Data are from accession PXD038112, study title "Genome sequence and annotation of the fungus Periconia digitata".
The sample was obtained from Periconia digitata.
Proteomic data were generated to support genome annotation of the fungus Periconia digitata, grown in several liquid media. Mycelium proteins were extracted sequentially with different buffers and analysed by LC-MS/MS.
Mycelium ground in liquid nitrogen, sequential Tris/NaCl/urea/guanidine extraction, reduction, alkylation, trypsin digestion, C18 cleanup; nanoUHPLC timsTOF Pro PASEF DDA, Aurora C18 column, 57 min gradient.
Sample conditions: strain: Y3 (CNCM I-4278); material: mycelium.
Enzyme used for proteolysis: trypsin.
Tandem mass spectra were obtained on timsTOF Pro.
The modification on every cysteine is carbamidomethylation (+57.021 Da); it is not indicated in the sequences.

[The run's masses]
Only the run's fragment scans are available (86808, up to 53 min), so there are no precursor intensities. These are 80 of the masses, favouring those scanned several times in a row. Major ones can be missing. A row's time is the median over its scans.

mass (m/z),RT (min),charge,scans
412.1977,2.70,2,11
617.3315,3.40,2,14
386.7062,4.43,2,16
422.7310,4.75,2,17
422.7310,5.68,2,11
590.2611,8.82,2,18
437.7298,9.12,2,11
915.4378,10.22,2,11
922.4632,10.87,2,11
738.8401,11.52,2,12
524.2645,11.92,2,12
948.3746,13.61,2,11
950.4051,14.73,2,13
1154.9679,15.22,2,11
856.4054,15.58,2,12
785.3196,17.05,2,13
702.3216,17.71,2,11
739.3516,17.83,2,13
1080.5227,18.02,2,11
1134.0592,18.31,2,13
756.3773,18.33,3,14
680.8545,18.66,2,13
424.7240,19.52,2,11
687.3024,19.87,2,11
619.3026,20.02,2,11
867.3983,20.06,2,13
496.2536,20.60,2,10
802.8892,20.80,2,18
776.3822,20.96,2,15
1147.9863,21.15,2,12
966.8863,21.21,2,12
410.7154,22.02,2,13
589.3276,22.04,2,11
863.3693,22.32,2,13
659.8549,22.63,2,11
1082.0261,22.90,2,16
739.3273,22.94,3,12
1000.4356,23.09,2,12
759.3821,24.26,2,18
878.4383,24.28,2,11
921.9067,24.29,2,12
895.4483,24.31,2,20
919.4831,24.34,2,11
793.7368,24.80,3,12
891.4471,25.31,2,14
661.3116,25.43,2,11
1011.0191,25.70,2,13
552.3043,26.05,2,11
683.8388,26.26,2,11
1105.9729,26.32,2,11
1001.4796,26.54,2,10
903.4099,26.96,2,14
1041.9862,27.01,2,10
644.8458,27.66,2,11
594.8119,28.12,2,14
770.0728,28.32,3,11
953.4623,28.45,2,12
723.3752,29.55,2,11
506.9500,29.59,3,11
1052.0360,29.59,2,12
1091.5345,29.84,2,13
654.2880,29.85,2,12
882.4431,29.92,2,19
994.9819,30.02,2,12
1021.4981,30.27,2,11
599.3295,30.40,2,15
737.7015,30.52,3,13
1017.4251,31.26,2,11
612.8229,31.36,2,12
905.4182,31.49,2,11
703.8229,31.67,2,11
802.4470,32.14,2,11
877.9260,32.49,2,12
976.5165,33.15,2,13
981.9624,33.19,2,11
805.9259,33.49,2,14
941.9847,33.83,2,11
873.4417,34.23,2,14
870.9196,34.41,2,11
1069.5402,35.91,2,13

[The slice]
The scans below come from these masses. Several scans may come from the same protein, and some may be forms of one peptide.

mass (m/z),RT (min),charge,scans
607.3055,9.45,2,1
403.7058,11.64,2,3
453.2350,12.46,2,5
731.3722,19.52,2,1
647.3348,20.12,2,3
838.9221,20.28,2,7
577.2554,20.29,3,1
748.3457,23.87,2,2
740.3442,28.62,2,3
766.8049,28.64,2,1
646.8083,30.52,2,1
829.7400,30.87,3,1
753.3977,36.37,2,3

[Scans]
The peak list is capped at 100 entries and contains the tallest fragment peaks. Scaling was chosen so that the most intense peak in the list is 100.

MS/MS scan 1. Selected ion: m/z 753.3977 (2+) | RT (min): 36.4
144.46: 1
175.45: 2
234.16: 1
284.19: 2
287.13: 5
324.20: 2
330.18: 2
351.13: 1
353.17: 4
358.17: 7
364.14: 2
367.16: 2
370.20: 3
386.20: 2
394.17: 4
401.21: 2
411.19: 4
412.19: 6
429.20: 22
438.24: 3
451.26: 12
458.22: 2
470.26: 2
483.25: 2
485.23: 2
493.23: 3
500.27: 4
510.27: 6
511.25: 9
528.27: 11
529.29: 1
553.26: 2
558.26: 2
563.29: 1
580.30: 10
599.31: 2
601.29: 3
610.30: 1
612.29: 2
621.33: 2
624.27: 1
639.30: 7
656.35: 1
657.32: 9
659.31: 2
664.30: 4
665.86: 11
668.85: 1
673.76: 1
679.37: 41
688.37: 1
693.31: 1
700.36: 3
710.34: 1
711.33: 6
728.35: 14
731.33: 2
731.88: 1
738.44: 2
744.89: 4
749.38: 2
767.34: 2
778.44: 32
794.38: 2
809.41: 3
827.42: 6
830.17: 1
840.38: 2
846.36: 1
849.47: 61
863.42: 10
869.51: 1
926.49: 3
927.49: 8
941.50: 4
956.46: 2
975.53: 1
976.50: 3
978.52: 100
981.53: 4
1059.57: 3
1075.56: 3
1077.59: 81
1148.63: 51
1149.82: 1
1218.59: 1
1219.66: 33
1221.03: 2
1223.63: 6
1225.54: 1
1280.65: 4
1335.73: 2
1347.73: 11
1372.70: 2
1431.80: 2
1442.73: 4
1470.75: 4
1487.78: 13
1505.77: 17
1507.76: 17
Rank 1: GTQAAVEAVVEYLR [confident]
Source protein: Heat shock protein 60 (PDIGIT_LOCUS6736, A0A9W4UG47)
Annotated peaks: 287.13 = b3+, 330.18 = a4+, 358.17 = b4+, 401.21 = a5+, 411.19 = b5-H2O+, 429.20 = b5+, 451.26 = y3+, 510.27 = b6-H2O+, 511.25 = b6-NH3+, 528.27 = b6+, 580.30 = y4+, 639.30 = b7-H2O+, 657.32 = b7+, 679.37 = y5+, 700.36 = a8+, 710.34 = b8-H2O+, 711.33 = b8-NH3+, 728.35 = b8+, 744.89 = precursor-NH3++, 778.44 = y6+, 809.41 = b9-H2O+, 827.42 = b9+, 849.47 = y7+, 926.49 = b10+, 978.52 = y8+, 1059.57 = y9-H2O+, 1077.59 = y9+, 1148.63 = y10+, 1218.59 = b12+, 1219.66 = y11+, 1347.73 = y12+
Further peaks fit a co-eluting peptide: GILFVINQPDVYK [z=2] - 284.19 = b3+, 749.38 = y6+, 863.42 = y7+, 976.50 = y8+, 1075.56 = y9+

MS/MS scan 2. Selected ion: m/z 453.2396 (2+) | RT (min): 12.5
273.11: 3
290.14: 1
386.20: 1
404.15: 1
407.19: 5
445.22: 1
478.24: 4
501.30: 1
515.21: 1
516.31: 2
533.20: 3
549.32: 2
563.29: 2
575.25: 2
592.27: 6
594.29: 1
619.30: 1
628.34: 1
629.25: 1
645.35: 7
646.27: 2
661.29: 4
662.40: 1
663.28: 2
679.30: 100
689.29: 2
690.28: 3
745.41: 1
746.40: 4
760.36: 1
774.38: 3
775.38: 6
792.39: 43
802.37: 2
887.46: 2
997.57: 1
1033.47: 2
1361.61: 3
Rank 1: LLSNAMEK [confident]
Source protein: Heat shock protein 60 (PDIGIT_LOCUS6736, A0A9W4UG47)
Annotated peaks: 404.15 = int. SNAM, 407.19 = y3+, 575.25 = y5-NH3+, 592.27 = y5+, 661.29 = y6-H2O+, 679.30 = y6+, 774.38 = y7-H2O+, 792.39 = y7+

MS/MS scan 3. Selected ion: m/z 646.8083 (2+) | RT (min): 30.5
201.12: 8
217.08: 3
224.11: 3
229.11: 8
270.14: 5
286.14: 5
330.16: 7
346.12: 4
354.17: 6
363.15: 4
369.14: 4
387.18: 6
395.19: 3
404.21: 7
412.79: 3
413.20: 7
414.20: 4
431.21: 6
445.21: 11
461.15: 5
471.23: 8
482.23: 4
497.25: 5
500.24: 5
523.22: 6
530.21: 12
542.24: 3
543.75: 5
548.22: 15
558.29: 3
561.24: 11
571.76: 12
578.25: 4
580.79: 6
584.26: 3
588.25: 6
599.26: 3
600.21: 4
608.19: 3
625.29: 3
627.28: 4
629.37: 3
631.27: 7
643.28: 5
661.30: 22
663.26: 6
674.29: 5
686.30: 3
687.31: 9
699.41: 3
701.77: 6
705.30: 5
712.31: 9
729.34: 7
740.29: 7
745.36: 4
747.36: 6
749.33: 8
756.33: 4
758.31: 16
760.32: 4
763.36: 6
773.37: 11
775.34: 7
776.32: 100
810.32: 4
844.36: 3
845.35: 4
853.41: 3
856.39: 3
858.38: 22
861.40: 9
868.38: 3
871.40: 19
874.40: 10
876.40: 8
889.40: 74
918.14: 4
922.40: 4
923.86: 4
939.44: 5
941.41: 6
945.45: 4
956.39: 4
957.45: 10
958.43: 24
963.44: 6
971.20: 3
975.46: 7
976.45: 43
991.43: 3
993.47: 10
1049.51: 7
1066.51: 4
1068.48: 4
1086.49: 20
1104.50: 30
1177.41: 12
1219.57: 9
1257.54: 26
Rank 1: DITTSEEISQVA [confident]
Source protein: Heat shock protein 60 (PDIGIT_LOCUS6736, A0A9W4UG47)
Annotated peaks: 201.12 = a2+, 217.08 = int. SE, 229.11 = b2+, 330.16 = b3+, 346.12 = int. SEE, 387.18 = y4-NH3+, 404.21 = y4+, 413.20 = b4-H2O+, 431.21 = b4+, 500.24 = b5-H2O+, 758.31 = b7-H2O+, 776.32 = b7+, 871.40 = b8-H2O+, 889.40 = b8+, 945.45 = y9-H2O+, 958.43 = b9-H2O+, 963.44 = y9+, 976.45 = b9+, 1086.49 = b10-H2O+, 1104.50 = b10+

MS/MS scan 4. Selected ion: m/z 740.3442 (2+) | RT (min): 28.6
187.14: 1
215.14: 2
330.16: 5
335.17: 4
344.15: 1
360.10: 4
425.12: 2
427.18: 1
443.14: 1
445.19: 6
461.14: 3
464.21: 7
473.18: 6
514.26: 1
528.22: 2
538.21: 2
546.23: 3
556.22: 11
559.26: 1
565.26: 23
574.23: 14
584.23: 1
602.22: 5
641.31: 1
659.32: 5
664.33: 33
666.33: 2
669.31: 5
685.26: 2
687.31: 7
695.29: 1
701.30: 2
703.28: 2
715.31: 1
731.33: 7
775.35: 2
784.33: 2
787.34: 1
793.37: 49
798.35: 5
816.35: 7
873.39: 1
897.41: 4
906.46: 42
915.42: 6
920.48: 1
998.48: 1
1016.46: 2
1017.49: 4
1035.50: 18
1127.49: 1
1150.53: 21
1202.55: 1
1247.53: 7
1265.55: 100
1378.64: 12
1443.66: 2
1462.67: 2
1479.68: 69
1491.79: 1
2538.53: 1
Rank 1: TIDDELEVTEGMK [confident]
Source protein: Heat shock protein 60 (PDIGIT_LOCUS6736, A0A9W4UG47)
Annotated peaks: 187.14 = a2+, 215.14 = b2+, 330.16 = b3+, 335.17 = y3+, 360.10 = int. DDE, 427.18 = b4-H2O+, 445.19 = b4+, 464.21 = y4+, 473.18 = int. IDDE, 546.23 = a5+, 556.22 = b5-H2O+, 565.26 = y5+, 574.23 = b5+, 659.32 = a6+, 664.33 = y6+, 669.31 = b6-H2O+, 687.31 = b6+, 731.33 = precursor-H2O++, 775.35 = y7-H2O+, 793.37 = y7+, 798.35 = b7-H2O+, 816.35 = b7+, 897.41 = b8-H2O+, 906.46 = y8+, 915.42 = b8+, 1017.49 = y9-H2O+, 1035.50 = y9+, 1127.49 = b10-H2O+, 1150.53 = y10+, 1202.55 = b11+, 1247.53 = y11-H2O+, 1265.55 = y11+, 1378.64 = y12+, 1479.68 = precursor+

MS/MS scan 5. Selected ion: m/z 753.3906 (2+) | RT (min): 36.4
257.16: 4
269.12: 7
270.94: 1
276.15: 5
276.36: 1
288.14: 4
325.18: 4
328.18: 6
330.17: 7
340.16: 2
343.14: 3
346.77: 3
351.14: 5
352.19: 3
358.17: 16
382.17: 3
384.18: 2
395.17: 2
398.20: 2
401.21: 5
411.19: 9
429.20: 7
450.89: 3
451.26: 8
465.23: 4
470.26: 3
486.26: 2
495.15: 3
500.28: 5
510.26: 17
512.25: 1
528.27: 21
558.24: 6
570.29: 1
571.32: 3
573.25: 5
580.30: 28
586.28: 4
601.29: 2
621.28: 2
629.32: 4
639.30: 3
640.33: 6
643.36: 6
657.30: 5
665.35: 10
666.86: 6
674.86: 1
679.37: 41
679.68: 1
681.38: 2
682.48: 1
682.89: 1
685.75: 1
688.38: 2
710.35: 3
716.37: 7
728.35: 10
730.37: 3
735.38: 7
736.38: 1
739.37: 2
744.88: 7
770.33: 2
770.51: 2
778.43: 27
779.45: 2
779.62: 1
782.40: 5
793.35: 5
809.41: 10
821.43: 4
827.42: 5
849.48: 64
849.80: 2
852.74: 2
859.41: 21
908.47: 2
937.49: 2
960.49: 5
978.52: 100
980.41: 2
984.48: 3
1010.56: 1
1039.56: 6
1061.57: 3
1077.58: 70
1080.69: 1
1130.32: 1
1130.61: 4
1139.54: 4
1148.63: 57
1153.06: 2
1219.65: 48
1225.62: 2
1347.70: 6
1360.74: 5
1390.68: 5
The same precursor as scan 1 and at about the same time. Recurring here: scan 1's y5+, y6+, y7+, y8+, y9+, y10+, y11+ and y12+.
Rank 1: GTQAAVEAVVEYLR [confident]
Source protein: Heat shock protein 60 (PDIGIT_LOCUS6736, A0A9W4UG47)
Annotated peaks: 269.12 = b3-H2O+, 340.16 = b4-H2O+, 358.17 = b4+, 401.21 = a5+, 411.19 = b5-H2O+, 429.20 = b5+, 451.26 = y3+, 500.28 = a6+, 510.26 = b6-H2O+, 528.27 = b6+, 580.30 = y4+, 629.32 = a7+, 639.30 = b7-H2O+, 657.30 = b7+, 665.35 = y12-H2O++, 679.37 = y5+, 710.35 = b8-H2O+, 716.37 = y13-NH3++, 728.35 = b8+, 744.88 = precursor-NH3++, 778.43 = y6+, 809.41 = b9-H2O+, 827.42 = b9+, 849.48 = y7+, 908.47 = b10-H2O+, 960.49 = y8-H2O+, 978.52 = y8+, 1077.58 = y9+, 1130.61 = y10-H2O+, 1148.63 = y10+, 1219.65 = y11+, 1347.70 = y12+

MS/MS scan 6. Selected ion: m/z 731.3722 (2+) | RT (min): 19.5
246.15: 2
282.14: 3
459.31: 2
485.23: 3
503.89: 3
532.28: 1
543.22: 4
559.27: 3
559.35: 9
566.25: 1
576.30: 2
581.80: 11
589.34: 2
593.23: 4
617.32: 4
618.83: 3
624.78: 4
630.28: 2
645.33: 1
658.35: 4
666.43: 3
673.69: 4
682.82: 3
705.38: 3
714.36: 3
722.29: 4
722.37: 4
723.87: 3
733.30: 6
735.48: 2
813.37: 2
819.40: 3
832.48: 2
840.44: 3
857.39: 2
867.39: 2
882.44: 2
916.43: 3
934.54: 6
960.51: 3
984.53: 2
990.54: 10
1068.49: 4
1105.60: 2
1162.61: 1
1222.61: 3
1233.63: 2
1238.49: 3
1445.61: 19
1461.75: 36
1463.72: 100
Rank 1: EVAGDGTTTATVLAR [confident]
Source protein: Heat shock protein 60 (PDIGIT_LOCUS6736, A0A9W4UG47)
Annotated peaks: 246.15 = y2+, 282.14 = b3-H2O+, 559.35 = y5+, 581.80 = y12++, 617.32 = y13++, 630.28 = b7+, 658.35 = y14-NH3++, 722.37 = precursor-H2O++, 832.48 = y8+, 990.54 = y10+, 1105.60 = y11+, 1162.61 = y12+, 1233.63 = y13+, 1461.75 = precursor+

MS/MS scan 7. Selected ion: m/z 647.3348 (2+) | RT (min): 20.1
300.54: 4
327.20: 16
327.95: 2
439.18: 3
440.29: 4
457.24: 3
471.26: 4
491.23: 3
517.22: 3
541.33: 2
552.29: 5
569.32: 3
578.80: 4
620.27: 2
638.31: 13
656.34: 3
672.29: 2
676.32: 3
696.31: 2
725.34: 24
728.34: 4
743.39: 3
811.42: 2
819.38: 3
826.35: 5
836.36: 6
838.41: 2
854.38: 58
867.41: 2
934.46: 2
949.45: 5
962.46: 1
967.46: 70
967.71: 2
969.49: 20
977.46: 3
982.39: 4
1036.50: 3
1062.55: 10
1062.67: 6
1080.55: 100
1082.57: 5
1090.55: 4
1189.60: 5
Rank 1: NVLIESSYGSPK [confident]
Source protein: Heat shock protein 60 (PDIGIT_LOCUS6736, A0A9W4UG47)
Annotated peaks: 327.20 = b3+, 541.33 = a5+, 552.29 = b5-NH3+, 569.32 = b5+, 638.31 = y6+, 725.34 = y7+, 743.39 = b7+, 836.36 = y8-H2O+, 854.38 = y8+, 949.45 = y9-H2O+, 967.46 = y9+, 1062.55 = y10-H2O+, 1080.55 = y10+

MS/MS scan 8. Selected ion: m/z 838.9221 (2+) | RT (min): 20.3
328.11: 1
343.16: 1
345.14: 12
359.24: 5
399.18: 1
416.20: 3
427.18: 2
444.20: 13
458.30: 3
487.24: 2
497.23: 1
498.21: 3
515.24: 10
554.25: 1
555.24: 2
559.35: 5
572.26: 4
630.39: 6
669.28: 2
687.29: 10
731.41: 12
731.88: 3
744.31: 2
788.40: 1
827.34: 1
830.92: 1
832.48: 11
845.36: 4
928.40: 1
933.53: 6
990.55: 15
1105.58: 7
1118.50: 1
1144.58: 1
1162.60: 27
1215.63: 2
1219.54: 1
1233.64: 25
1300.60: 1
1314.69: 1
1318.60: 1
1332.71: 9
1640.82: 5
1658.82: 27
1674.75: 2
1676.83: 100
Relative to scan 6, the neutral mass is about 215.10 Da heavier. The peaks in common include that scan's y5+, y8+, y10+, y11+, y12+ and y13+.
Rank 1: TNEVAGDGTTTATVLAR [confident]
Source protein: Heat shock protein 60 (PDIGIT_LOCUS6736, A0A9W4UG47)
Annotated peaks: 328.11 = b3-NH3+, 343.16 = int. NEV, 345.14 = b3+, 359.24 = y3+, 427.18 = b4-NH3+, 444.20 = b4+, 458.30 = y4+, 487.24 = a5+, 497.23 = b5-H2O+, 498.21 = b5-NH3+, 515.24 = b5+, 554.25 = b6-H2O+, 555.24 = b6-NH3+, 559.35 = y5+, 572.26 = b6+, 630.39 = y6+, 669.28 = b7-H2O+, 687.29 = b7+, 744.31 = b8+, 788.40 = y16++, 827.34 = b9-H2O+, 832.48 = y8+, 845.36 = b9+, 928.40 = b10-H2O+, 933.53 = y9+, 990.55 = y10+, 1105.58 = y11+, 1118.50 = b12+, 1144.58 = y12-H2O+, 1162.60 = y12+, 1215.63 = y13-H2O+, 1219.54 = b13+, 1233.64 = y13+, 1300.60 = b14-H2O+, 1314.69 = y14-H2O+, 1318.60 = b14+, 1332.71 = y14+, 1676.83 = precursor+

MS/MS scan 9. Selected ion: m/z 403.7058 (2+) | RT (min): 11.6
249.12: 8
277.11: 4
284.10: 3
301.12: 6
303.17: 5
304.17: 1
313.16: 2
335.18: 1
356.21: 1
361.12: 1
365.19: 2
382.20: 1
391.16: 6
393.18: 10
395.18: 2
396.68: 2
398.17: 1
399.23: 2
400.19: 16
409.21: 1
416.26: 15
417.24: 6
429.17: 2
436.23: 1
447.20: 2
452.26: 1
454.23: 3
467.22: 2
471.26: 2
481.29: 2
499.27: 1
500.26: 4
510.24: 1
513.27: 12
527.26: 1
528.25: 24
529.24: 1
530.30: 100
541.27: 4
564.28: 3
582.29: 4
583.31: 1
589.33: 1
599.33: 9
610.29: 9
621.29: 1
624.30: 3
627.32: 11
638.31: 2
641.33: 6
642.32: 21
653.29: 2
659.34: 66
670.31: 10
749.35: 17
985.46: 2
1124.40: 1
Rank 1: FENLGAR [confident]
Source protein: Heat shock protein 60 (PDIGIT_LOCUS6736, A0A9W4UG47)
Annotated peaks: 249.12 = a2+, 277.11 = b2+, 303.17 = y3+, 391.16 = b3+, 399.23 = y4-NH3+, 416.26 = y4+, 513.27 = y5-NH3+, 530.30 = y5+, 641.33 = y6-H2O+, 659.34 = y6+

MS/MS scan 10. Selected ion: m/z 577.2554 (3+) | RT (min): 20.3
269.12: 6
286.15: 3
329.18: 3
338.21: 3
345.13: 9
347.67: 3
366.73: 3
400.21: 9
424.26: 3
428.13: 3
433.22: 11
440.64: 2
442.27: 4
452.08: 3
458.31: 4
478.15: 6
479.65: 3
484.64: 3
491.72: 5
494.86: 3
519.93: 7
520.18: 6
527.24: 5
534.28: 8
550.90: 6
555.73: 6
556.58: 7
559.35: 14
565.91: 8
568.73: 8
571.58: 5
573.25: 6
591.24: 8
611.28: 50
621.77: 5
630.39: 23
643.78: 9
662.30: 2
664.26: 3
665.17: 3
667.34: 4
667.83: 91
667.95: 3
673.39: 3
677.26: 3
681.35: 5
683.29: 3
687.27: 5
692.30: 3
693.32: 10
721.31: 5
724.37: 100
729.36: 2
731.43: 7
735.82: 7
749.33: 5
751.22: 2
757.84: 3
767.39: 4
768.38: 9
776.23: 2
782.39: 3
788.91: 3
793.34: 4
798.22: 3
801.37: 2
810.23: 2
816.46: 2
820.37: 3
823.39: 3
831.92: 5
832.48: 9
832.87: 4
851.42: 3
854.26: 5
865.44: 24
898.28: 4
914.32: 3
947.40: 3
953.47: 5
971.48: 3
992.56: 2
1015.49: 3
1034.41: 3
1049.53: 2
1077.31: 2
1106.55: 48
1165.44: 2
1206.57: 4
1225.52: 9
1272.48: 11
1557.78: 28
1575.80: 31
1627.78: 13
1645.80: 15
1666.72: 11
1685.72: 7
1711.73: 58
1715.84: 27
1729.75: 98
Rank 1: TNEVAGDGTTTATVLAR with an iron(III) ion in place of three protons (+52.911 Da) (unlocalised) [possible]
Source protein: Heat shock protein 60 (PDIGIT_LOCUS6736, A0A9W4UG47), if the peptide is right
Annotated peaks: 458.31 = y4+, 559.35 = y5+, 571.58 = precursor-NH3+++, 630.39 = y6+, 643.78 = y13++, 693.32 = y14++, 731.43 = y7+, 749.33 = y15-NH3++, 757.84 = y15++, 832.48 = y8+, 898.28 = b9+, 1272.48 = b13+, 1729.75 = precursor+

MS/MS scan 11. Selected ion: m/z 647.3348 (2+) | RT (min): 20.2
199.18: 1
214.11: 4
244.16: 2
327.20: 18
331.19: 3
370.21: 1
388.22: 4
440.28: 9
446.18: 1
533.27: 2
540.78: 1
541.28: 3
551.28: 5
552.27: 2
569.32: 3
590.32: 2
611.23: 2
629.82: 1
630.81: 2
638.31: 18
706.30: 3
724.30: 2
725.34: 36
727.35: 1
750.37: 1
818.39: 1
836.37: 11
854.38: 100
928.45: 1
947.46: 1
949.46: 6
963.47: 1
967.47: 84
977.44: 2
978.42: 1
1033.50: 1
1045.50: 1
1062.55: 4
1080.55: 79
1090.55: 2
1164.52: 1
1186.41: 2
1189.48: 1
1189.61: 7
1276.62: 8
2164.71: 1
Same precursor as scan 7 and at about the same time. Shared peaks include that scan's b3+, b5+, y6+, y7+, y8+, y9+ and y10+.
Rank 1: NVLIESSYGSPK [confident]
Source protein: Heat shock protein 60 (PDIGIT_LOCUS6736, A0A9W4UG47)
Annotated peaks: 214.11 = b2+, 244.16 = y2+, 327.20 = b3+, 331.19 = y3+, 370.21 = y4-H2O+, 388.22 = y4+, 440.28 = b4+, 533.27 = y5-H2O+, 540.78 = y10++, 551.28 = y5+, 569.32 = b5+, 590.32 = y11++, 638.31 = y6+, 725.34 = y7+, 836.37 = y8-H2O+, 854.38 = y8+, 949.46 = y9-H2O+, 963.47 = b9+, 967.47 = y9+, 1033.50 = b10-NH3+, 1062.55 = y10-H2O+, 1080.55 = y10+

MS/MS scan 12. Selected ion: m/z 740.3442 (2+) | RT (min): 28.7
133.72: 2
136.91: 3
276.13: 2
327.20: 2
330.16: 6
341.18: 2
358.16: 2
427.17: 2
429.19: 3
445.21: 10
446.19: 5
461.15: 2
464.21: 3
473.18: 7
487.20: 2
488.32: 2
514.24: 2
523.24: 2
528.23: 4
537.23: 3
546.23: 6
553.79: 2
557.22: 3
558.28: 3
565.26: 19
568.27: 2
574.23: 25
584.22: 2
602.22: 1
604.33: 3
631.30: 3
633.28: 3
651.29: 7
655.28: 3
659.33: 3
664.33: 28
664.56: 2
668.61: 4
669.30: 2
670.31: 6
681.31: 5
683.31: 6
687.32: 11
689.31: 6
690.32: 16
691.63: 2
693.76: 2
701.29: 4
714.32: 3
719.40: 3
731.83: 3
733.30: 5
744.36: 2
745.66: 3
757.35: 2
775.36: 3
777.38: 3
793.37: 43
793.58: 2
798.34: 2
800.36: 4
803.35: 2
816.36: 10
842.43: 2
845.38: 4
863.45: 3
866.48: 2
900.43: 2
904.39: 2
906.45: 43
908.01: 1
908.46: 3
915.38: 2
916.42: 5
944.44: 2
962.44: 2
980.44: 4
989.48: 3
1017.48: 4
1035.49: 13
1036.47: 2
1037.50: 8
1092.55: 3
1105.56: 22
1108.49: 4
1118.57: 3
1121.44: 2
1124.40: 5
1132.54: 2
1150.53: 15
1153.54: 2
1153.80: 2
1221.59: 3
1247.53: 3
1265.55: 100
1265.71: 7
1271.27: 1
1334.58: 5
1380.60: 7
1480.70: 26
Same precursor as scan 4 and at about the same time. The peaks in common include that scan's y4+, y5+, y6+, y7+, y8+, y9+, y10+ and y11+.
Rank 1: TIDDELEVTEGMK [confident]
Source protein: Heat shock protein 60 (PDIGIT_LOCUS6736, A0A9W4UG47)
Annotated peaks: 330.16 = b3+, 358.16 = int. DEL, 427.17 = b4-H2O+, 464.21 = y4+, 473.18 = int. IDDE, 546.23 = a5+, 565.26 = y5+, 574.23 = b5+, 633.28 = y11++, 664.33 = y6+, 669.30 = b6-H2O+, 681.31 = y12-NH3++, 687.32 = b6+, 731.83 = precursor-NH3++, 775.36 = y7-H2O+, 793.37 = y7+, 798.34 = b7-H2O+, 816.36 = b7+, 906.45 = y8+, 1017.48 = y9-H2O+, 1035.49 = y9+, 1132.54 = y10-H2O+, 1150.53 = y10+, 1247.53 = y11-H2O+, 1265.55 = y11+

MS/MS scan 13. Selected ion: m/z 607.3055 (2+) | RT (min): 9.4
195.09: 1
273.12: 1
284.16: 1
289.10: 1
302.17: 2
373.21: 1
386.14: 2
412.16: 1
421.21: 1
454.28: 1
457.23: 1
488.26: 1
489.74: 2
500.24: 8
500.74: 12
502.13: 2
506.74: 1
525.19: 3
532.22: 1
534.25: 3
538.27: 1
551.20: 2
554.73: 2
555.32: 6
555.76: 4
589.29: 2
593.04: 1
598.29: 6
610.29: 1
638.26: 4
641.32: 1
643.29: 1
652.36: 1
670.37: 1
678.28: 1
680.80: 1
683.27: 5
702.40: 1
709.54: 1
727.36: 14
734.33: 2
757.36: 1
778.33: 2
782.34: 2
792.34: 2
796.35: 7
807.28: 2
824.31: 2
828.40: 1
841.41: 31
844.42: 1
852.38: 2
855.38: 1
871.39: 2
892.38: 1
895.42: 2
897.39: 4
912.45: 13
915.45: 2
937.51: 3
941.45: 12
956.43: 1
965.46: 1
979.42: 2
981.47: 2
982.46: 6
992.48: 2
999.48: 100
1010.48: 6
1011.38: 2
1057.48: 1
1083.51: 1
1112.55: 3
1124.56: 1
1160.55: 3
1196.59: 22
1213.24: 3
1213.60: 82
Rank 1: TISANGDTHIGK [confident]
Source protein: Heat shock protein 60 (PDIGIT_LOCUS6736, A0A9W4UG47)
Annotated peaks: 284.16 = b3-H2O+, 302.17 = b3+, 373.21 = b4+, 421.21 = y8++, 454.28 = y4+, 500.24 = y10++, 534.25 = b11++, 555.32 = y5+, 598.29 = precursor-H2O++, 727.36 = y7+, 841.41 = y8+, 895.42 = y9-NH3+, 897.39 = b9+, 912.45 = y9+, 981.47 = y10-H2O+, 982.46 = y10-NH3+, 992.48 = b10-H2O+, 999.48 = y10+, 1010.48 = b10+, 1112.55 = y11+, 1213.60 = precursor+

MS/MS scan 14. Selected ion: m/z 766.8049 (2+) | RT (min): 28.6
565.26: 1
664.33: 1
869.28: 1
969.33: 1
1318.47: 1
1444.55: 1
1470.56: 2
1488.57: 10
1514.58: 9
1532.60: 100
Rank 1: TIDDELEVTEGMK with an iron(III) ion in place of three protons (+52.911 Da) (unlocalised) [possible]
Source protein: Heat shock protein 60 (PDIGIT_LOCUS6736, A0A9W4UG47), if the peptide is right
Annotated peaks: 565.26 = y5+, 664.33 = y6+, 869.28 = b7+, 1318.47 = y11+, 1532.60 = precursor+

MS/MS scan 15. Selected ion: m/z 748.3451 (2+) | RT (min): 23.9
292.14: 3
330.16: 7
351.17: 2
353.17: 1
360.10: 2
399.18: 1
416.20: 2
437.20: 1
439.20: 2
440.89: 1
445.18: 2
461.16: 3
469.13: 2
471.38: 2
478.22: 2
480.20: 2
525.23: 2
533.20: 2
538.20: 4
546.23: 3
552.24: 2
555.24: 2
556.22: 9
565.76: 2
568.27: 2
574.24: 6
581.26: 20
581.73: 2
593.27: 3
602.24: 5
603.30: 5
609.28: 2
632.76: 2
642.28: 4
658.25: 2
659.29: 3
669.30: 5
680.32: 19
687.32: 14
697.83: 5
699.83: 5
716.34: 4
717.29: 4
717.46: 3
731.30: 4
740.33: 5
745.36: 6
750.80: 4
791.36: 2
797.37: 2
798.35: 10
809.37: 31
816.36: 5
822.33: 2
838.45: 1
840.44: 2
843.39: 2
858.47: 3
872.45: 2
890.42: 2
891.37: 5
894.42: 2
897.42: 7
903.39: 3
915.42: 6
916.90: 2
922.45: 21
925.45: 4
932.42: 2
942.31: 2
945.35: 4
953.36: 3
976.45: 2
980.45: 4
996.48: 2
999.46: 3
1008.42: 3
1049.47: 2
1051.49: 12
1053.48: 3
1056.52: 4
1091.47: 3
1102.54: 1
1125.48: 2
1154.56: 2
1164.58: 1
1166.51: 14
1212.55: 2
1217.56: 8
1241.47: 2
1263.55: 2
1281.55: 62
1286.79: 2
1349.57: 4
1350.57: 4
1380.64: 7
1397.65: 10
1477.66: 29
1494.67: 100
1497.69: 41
Against scan 4, the neutral mass is about 16.00 Da heavier. The peaks in common include scan 4's b3+, b4+, b5+, b6+, b7+ and b8+. Shifted by that mass: that scan's y3+ to 351.17, y5+ to 581.26, y6+ to 680.32, y7+ to 809.37, y8+ to 922.45.
Rank 1: TIDDELEVTEGM[Oxidation]K [confident]
Source protein: Heat shock protein 60 (PDIGIT_LOCUS6736, A0A9W4UG47)
Annotated peaks: 330.16 = b3+, 351.17 = y3+, 360.10 = int. DDE, 445.18 = b4+, 480.20 = y4+, 546.23 = a5+, 556.22 = b5-H2O+, 574.24 = b5+, 581.26 = y5+, 632.76 = y11-NH3++, 669.30 = b6-H2O+, 680.32 = y6+, 687.32 = b6+, 697.83 = y12++, 716.34 = precursor-CH4SO++, 745.36 = y7-CH4SO+, 791.36 = y7-H2O+, 798.35 = b7-H2O+, 809.37 = y7+, 816.36 = b7+, 897.42 = b8-H2O+, 915.42 = b8+, 922.45 = y8+, 1051.49 = y9+, 1166.51 = y10+, 1263.55 = y11-H2O+, 1281.55 = y11+, 1349.57 = b12+, 1350.57 = b12+ M+1

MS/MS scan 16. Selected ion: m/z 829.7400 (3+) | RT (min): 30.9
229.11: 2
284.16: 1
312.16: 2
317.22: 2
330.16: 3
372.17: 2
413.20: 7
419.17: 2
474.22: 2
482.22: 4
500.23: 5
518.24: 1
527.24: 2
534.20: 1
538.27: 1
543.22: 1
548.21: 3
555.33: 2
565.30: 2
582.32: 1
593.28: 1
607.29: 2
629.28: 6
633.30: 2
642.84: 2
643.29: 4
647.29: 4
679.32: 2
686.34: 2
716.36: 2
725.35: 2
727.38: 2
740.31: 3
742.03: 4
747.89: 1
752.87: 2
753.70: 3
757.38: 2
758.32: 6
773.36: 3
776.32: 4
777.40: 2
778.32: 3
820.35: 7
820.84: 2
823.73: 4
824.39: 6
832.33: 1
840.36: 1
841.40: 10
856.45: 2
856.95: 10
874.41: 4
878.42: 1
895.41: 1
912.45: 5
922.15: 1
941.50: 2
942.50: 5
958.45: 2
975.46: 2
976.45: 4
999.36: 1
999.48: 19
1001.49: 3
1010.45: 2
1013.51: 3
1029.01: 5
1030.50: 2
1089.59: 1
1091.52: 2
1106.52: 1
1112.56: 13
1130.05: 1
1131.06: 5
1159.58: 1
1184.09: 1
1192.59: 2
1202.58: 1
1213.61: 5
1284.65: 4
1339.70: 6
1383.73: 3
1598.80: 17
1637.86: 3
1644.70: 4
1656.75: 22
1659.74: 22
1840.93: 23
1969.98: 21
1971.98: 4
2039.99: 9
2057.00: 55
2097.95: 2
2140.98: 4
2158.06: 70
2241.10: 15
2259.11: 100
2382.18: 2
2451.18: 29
Against scan 3, the neutral mass is about 1194.60 Da heavier. The peaks in common include scan 3's b3+, b7+ and b9+. Shifted by that mass: scan 3's y4+ to 1598.80 (y16+ here), y9+ to 2158.06 (y21+ here).
Rank 1: DITTSEEISQVATISANGDTHIGK [confident]
Source protein: Heat shock protein 60 (PDIGIT_LOCUS6736, A0A9W4UG47)
Annotated peaks: 312.16 = b3-H2O+, 317.22 = y3+, 330.16 = b3+, 372.17 = int. EEI, 413.20 = b4-H2O+, 500.23 = b5-H2O+, 518.24 = b5+, 555.33 = y5+, 629.28 = b6-H2O+, 642.84 = y13++, 647.29 = b6+, 727.38 = y7+, 747.89 = y15-NH3++, 753.70 = y22+++, 758.32 = b7-H2O+, 776.32 = b7+, 823.73 = precursor-H2O+++, 824.39 = y8-NH3+, 841.40 = y8+, 856.45 = y17++, 912.45 = y9+, 958.45 = b9-H2O+, 976.45 = b9+, 999.48 = y10+, 1029.01 = y20++, 1112.56 = y11+, 1130.05 = y22++, 1213.61 = y12+, 1284.65 = y13+, 1383.73 = y14+, 1598.80 = y16+, 1840.93 = y18+, 1969.98 = y19+, 2039.99 = y20-NH3+, 2057.00 = y20+, 2158.06 = y21+, 2241.10 = y22-H2O+, 2259.11 = y22+

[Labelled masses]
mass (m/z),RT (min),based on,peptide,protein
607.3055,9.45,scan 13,TISANGDTHIGK,Heat shock protein 60 (A0A9W4UG47)
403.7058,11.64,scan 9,FENLGAR,Heat shock protein 60 (A0A9W4UG47)
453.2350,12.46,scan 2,LLSNAMEK,Heat shock protein 60 (A0A9W4UG47)
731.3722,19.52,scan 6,EVAGDGTTTATVLAR,Heat shock protein 60 (A0A9W4UG47)
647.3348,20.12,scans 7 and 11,NVLIESSYGSPK,Heat shock protein 60 (A0A9W4UG47)
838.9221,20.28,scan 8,TNEVAGDGTTTATVLAR,Heat shock protein 60 (A0A9W4UG47)
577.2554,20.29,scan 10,"TNEVAGDGTTTATVLAR, carrying an iron(III) ion in place of three protons (+52.911 Da) at an undetermined site (only a guess)","Heat shock protein 60 (A0A9W4UG47), if the peptide is right"
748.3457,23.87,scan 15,TIDDELEVTEGM[Oxidation]K,Heat shock protein 60 (A0A9W4UG47)
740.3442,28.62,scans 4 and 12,TIDDELEVTEGMK,Heat shock protein 60 (A0A9W4UG47)
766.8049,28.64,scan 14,"TIDDELEVTEGMK, carrying an iron(III) ion in place of three protons (+52.911 Da) at an undetermined site (only a guess)","Heat shock protein 60 (A0A9W4UG47), if the peptide is right"
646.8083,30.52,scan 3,DITTSEEISQVA,Heat shock protein 60 (A0A9W4UG47)
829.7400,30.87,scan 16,DITTSEEISQVATISANGDTHIGK,Heat shock protein 60 (A0A9W4UG47)
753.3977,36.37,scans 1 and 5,GTQAAVEAVVEYLR,Heat shock protein 60 (A0A9W4UG47)

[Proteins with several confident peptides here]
- Scans 1, 2, 3, 4, 5, 6, 7, 8, 9, 11, 12, 13, 15 and 16: 10 peptides of Heat shock protein 60 (PDIGIT_LOCUS6736, A0A9W4UG47). These scans cover residues 68-79, 97-103, 112-128, 150-163, 168-199 and 213-225 of its 589 residues. Scans 10 and 14 may belong here too.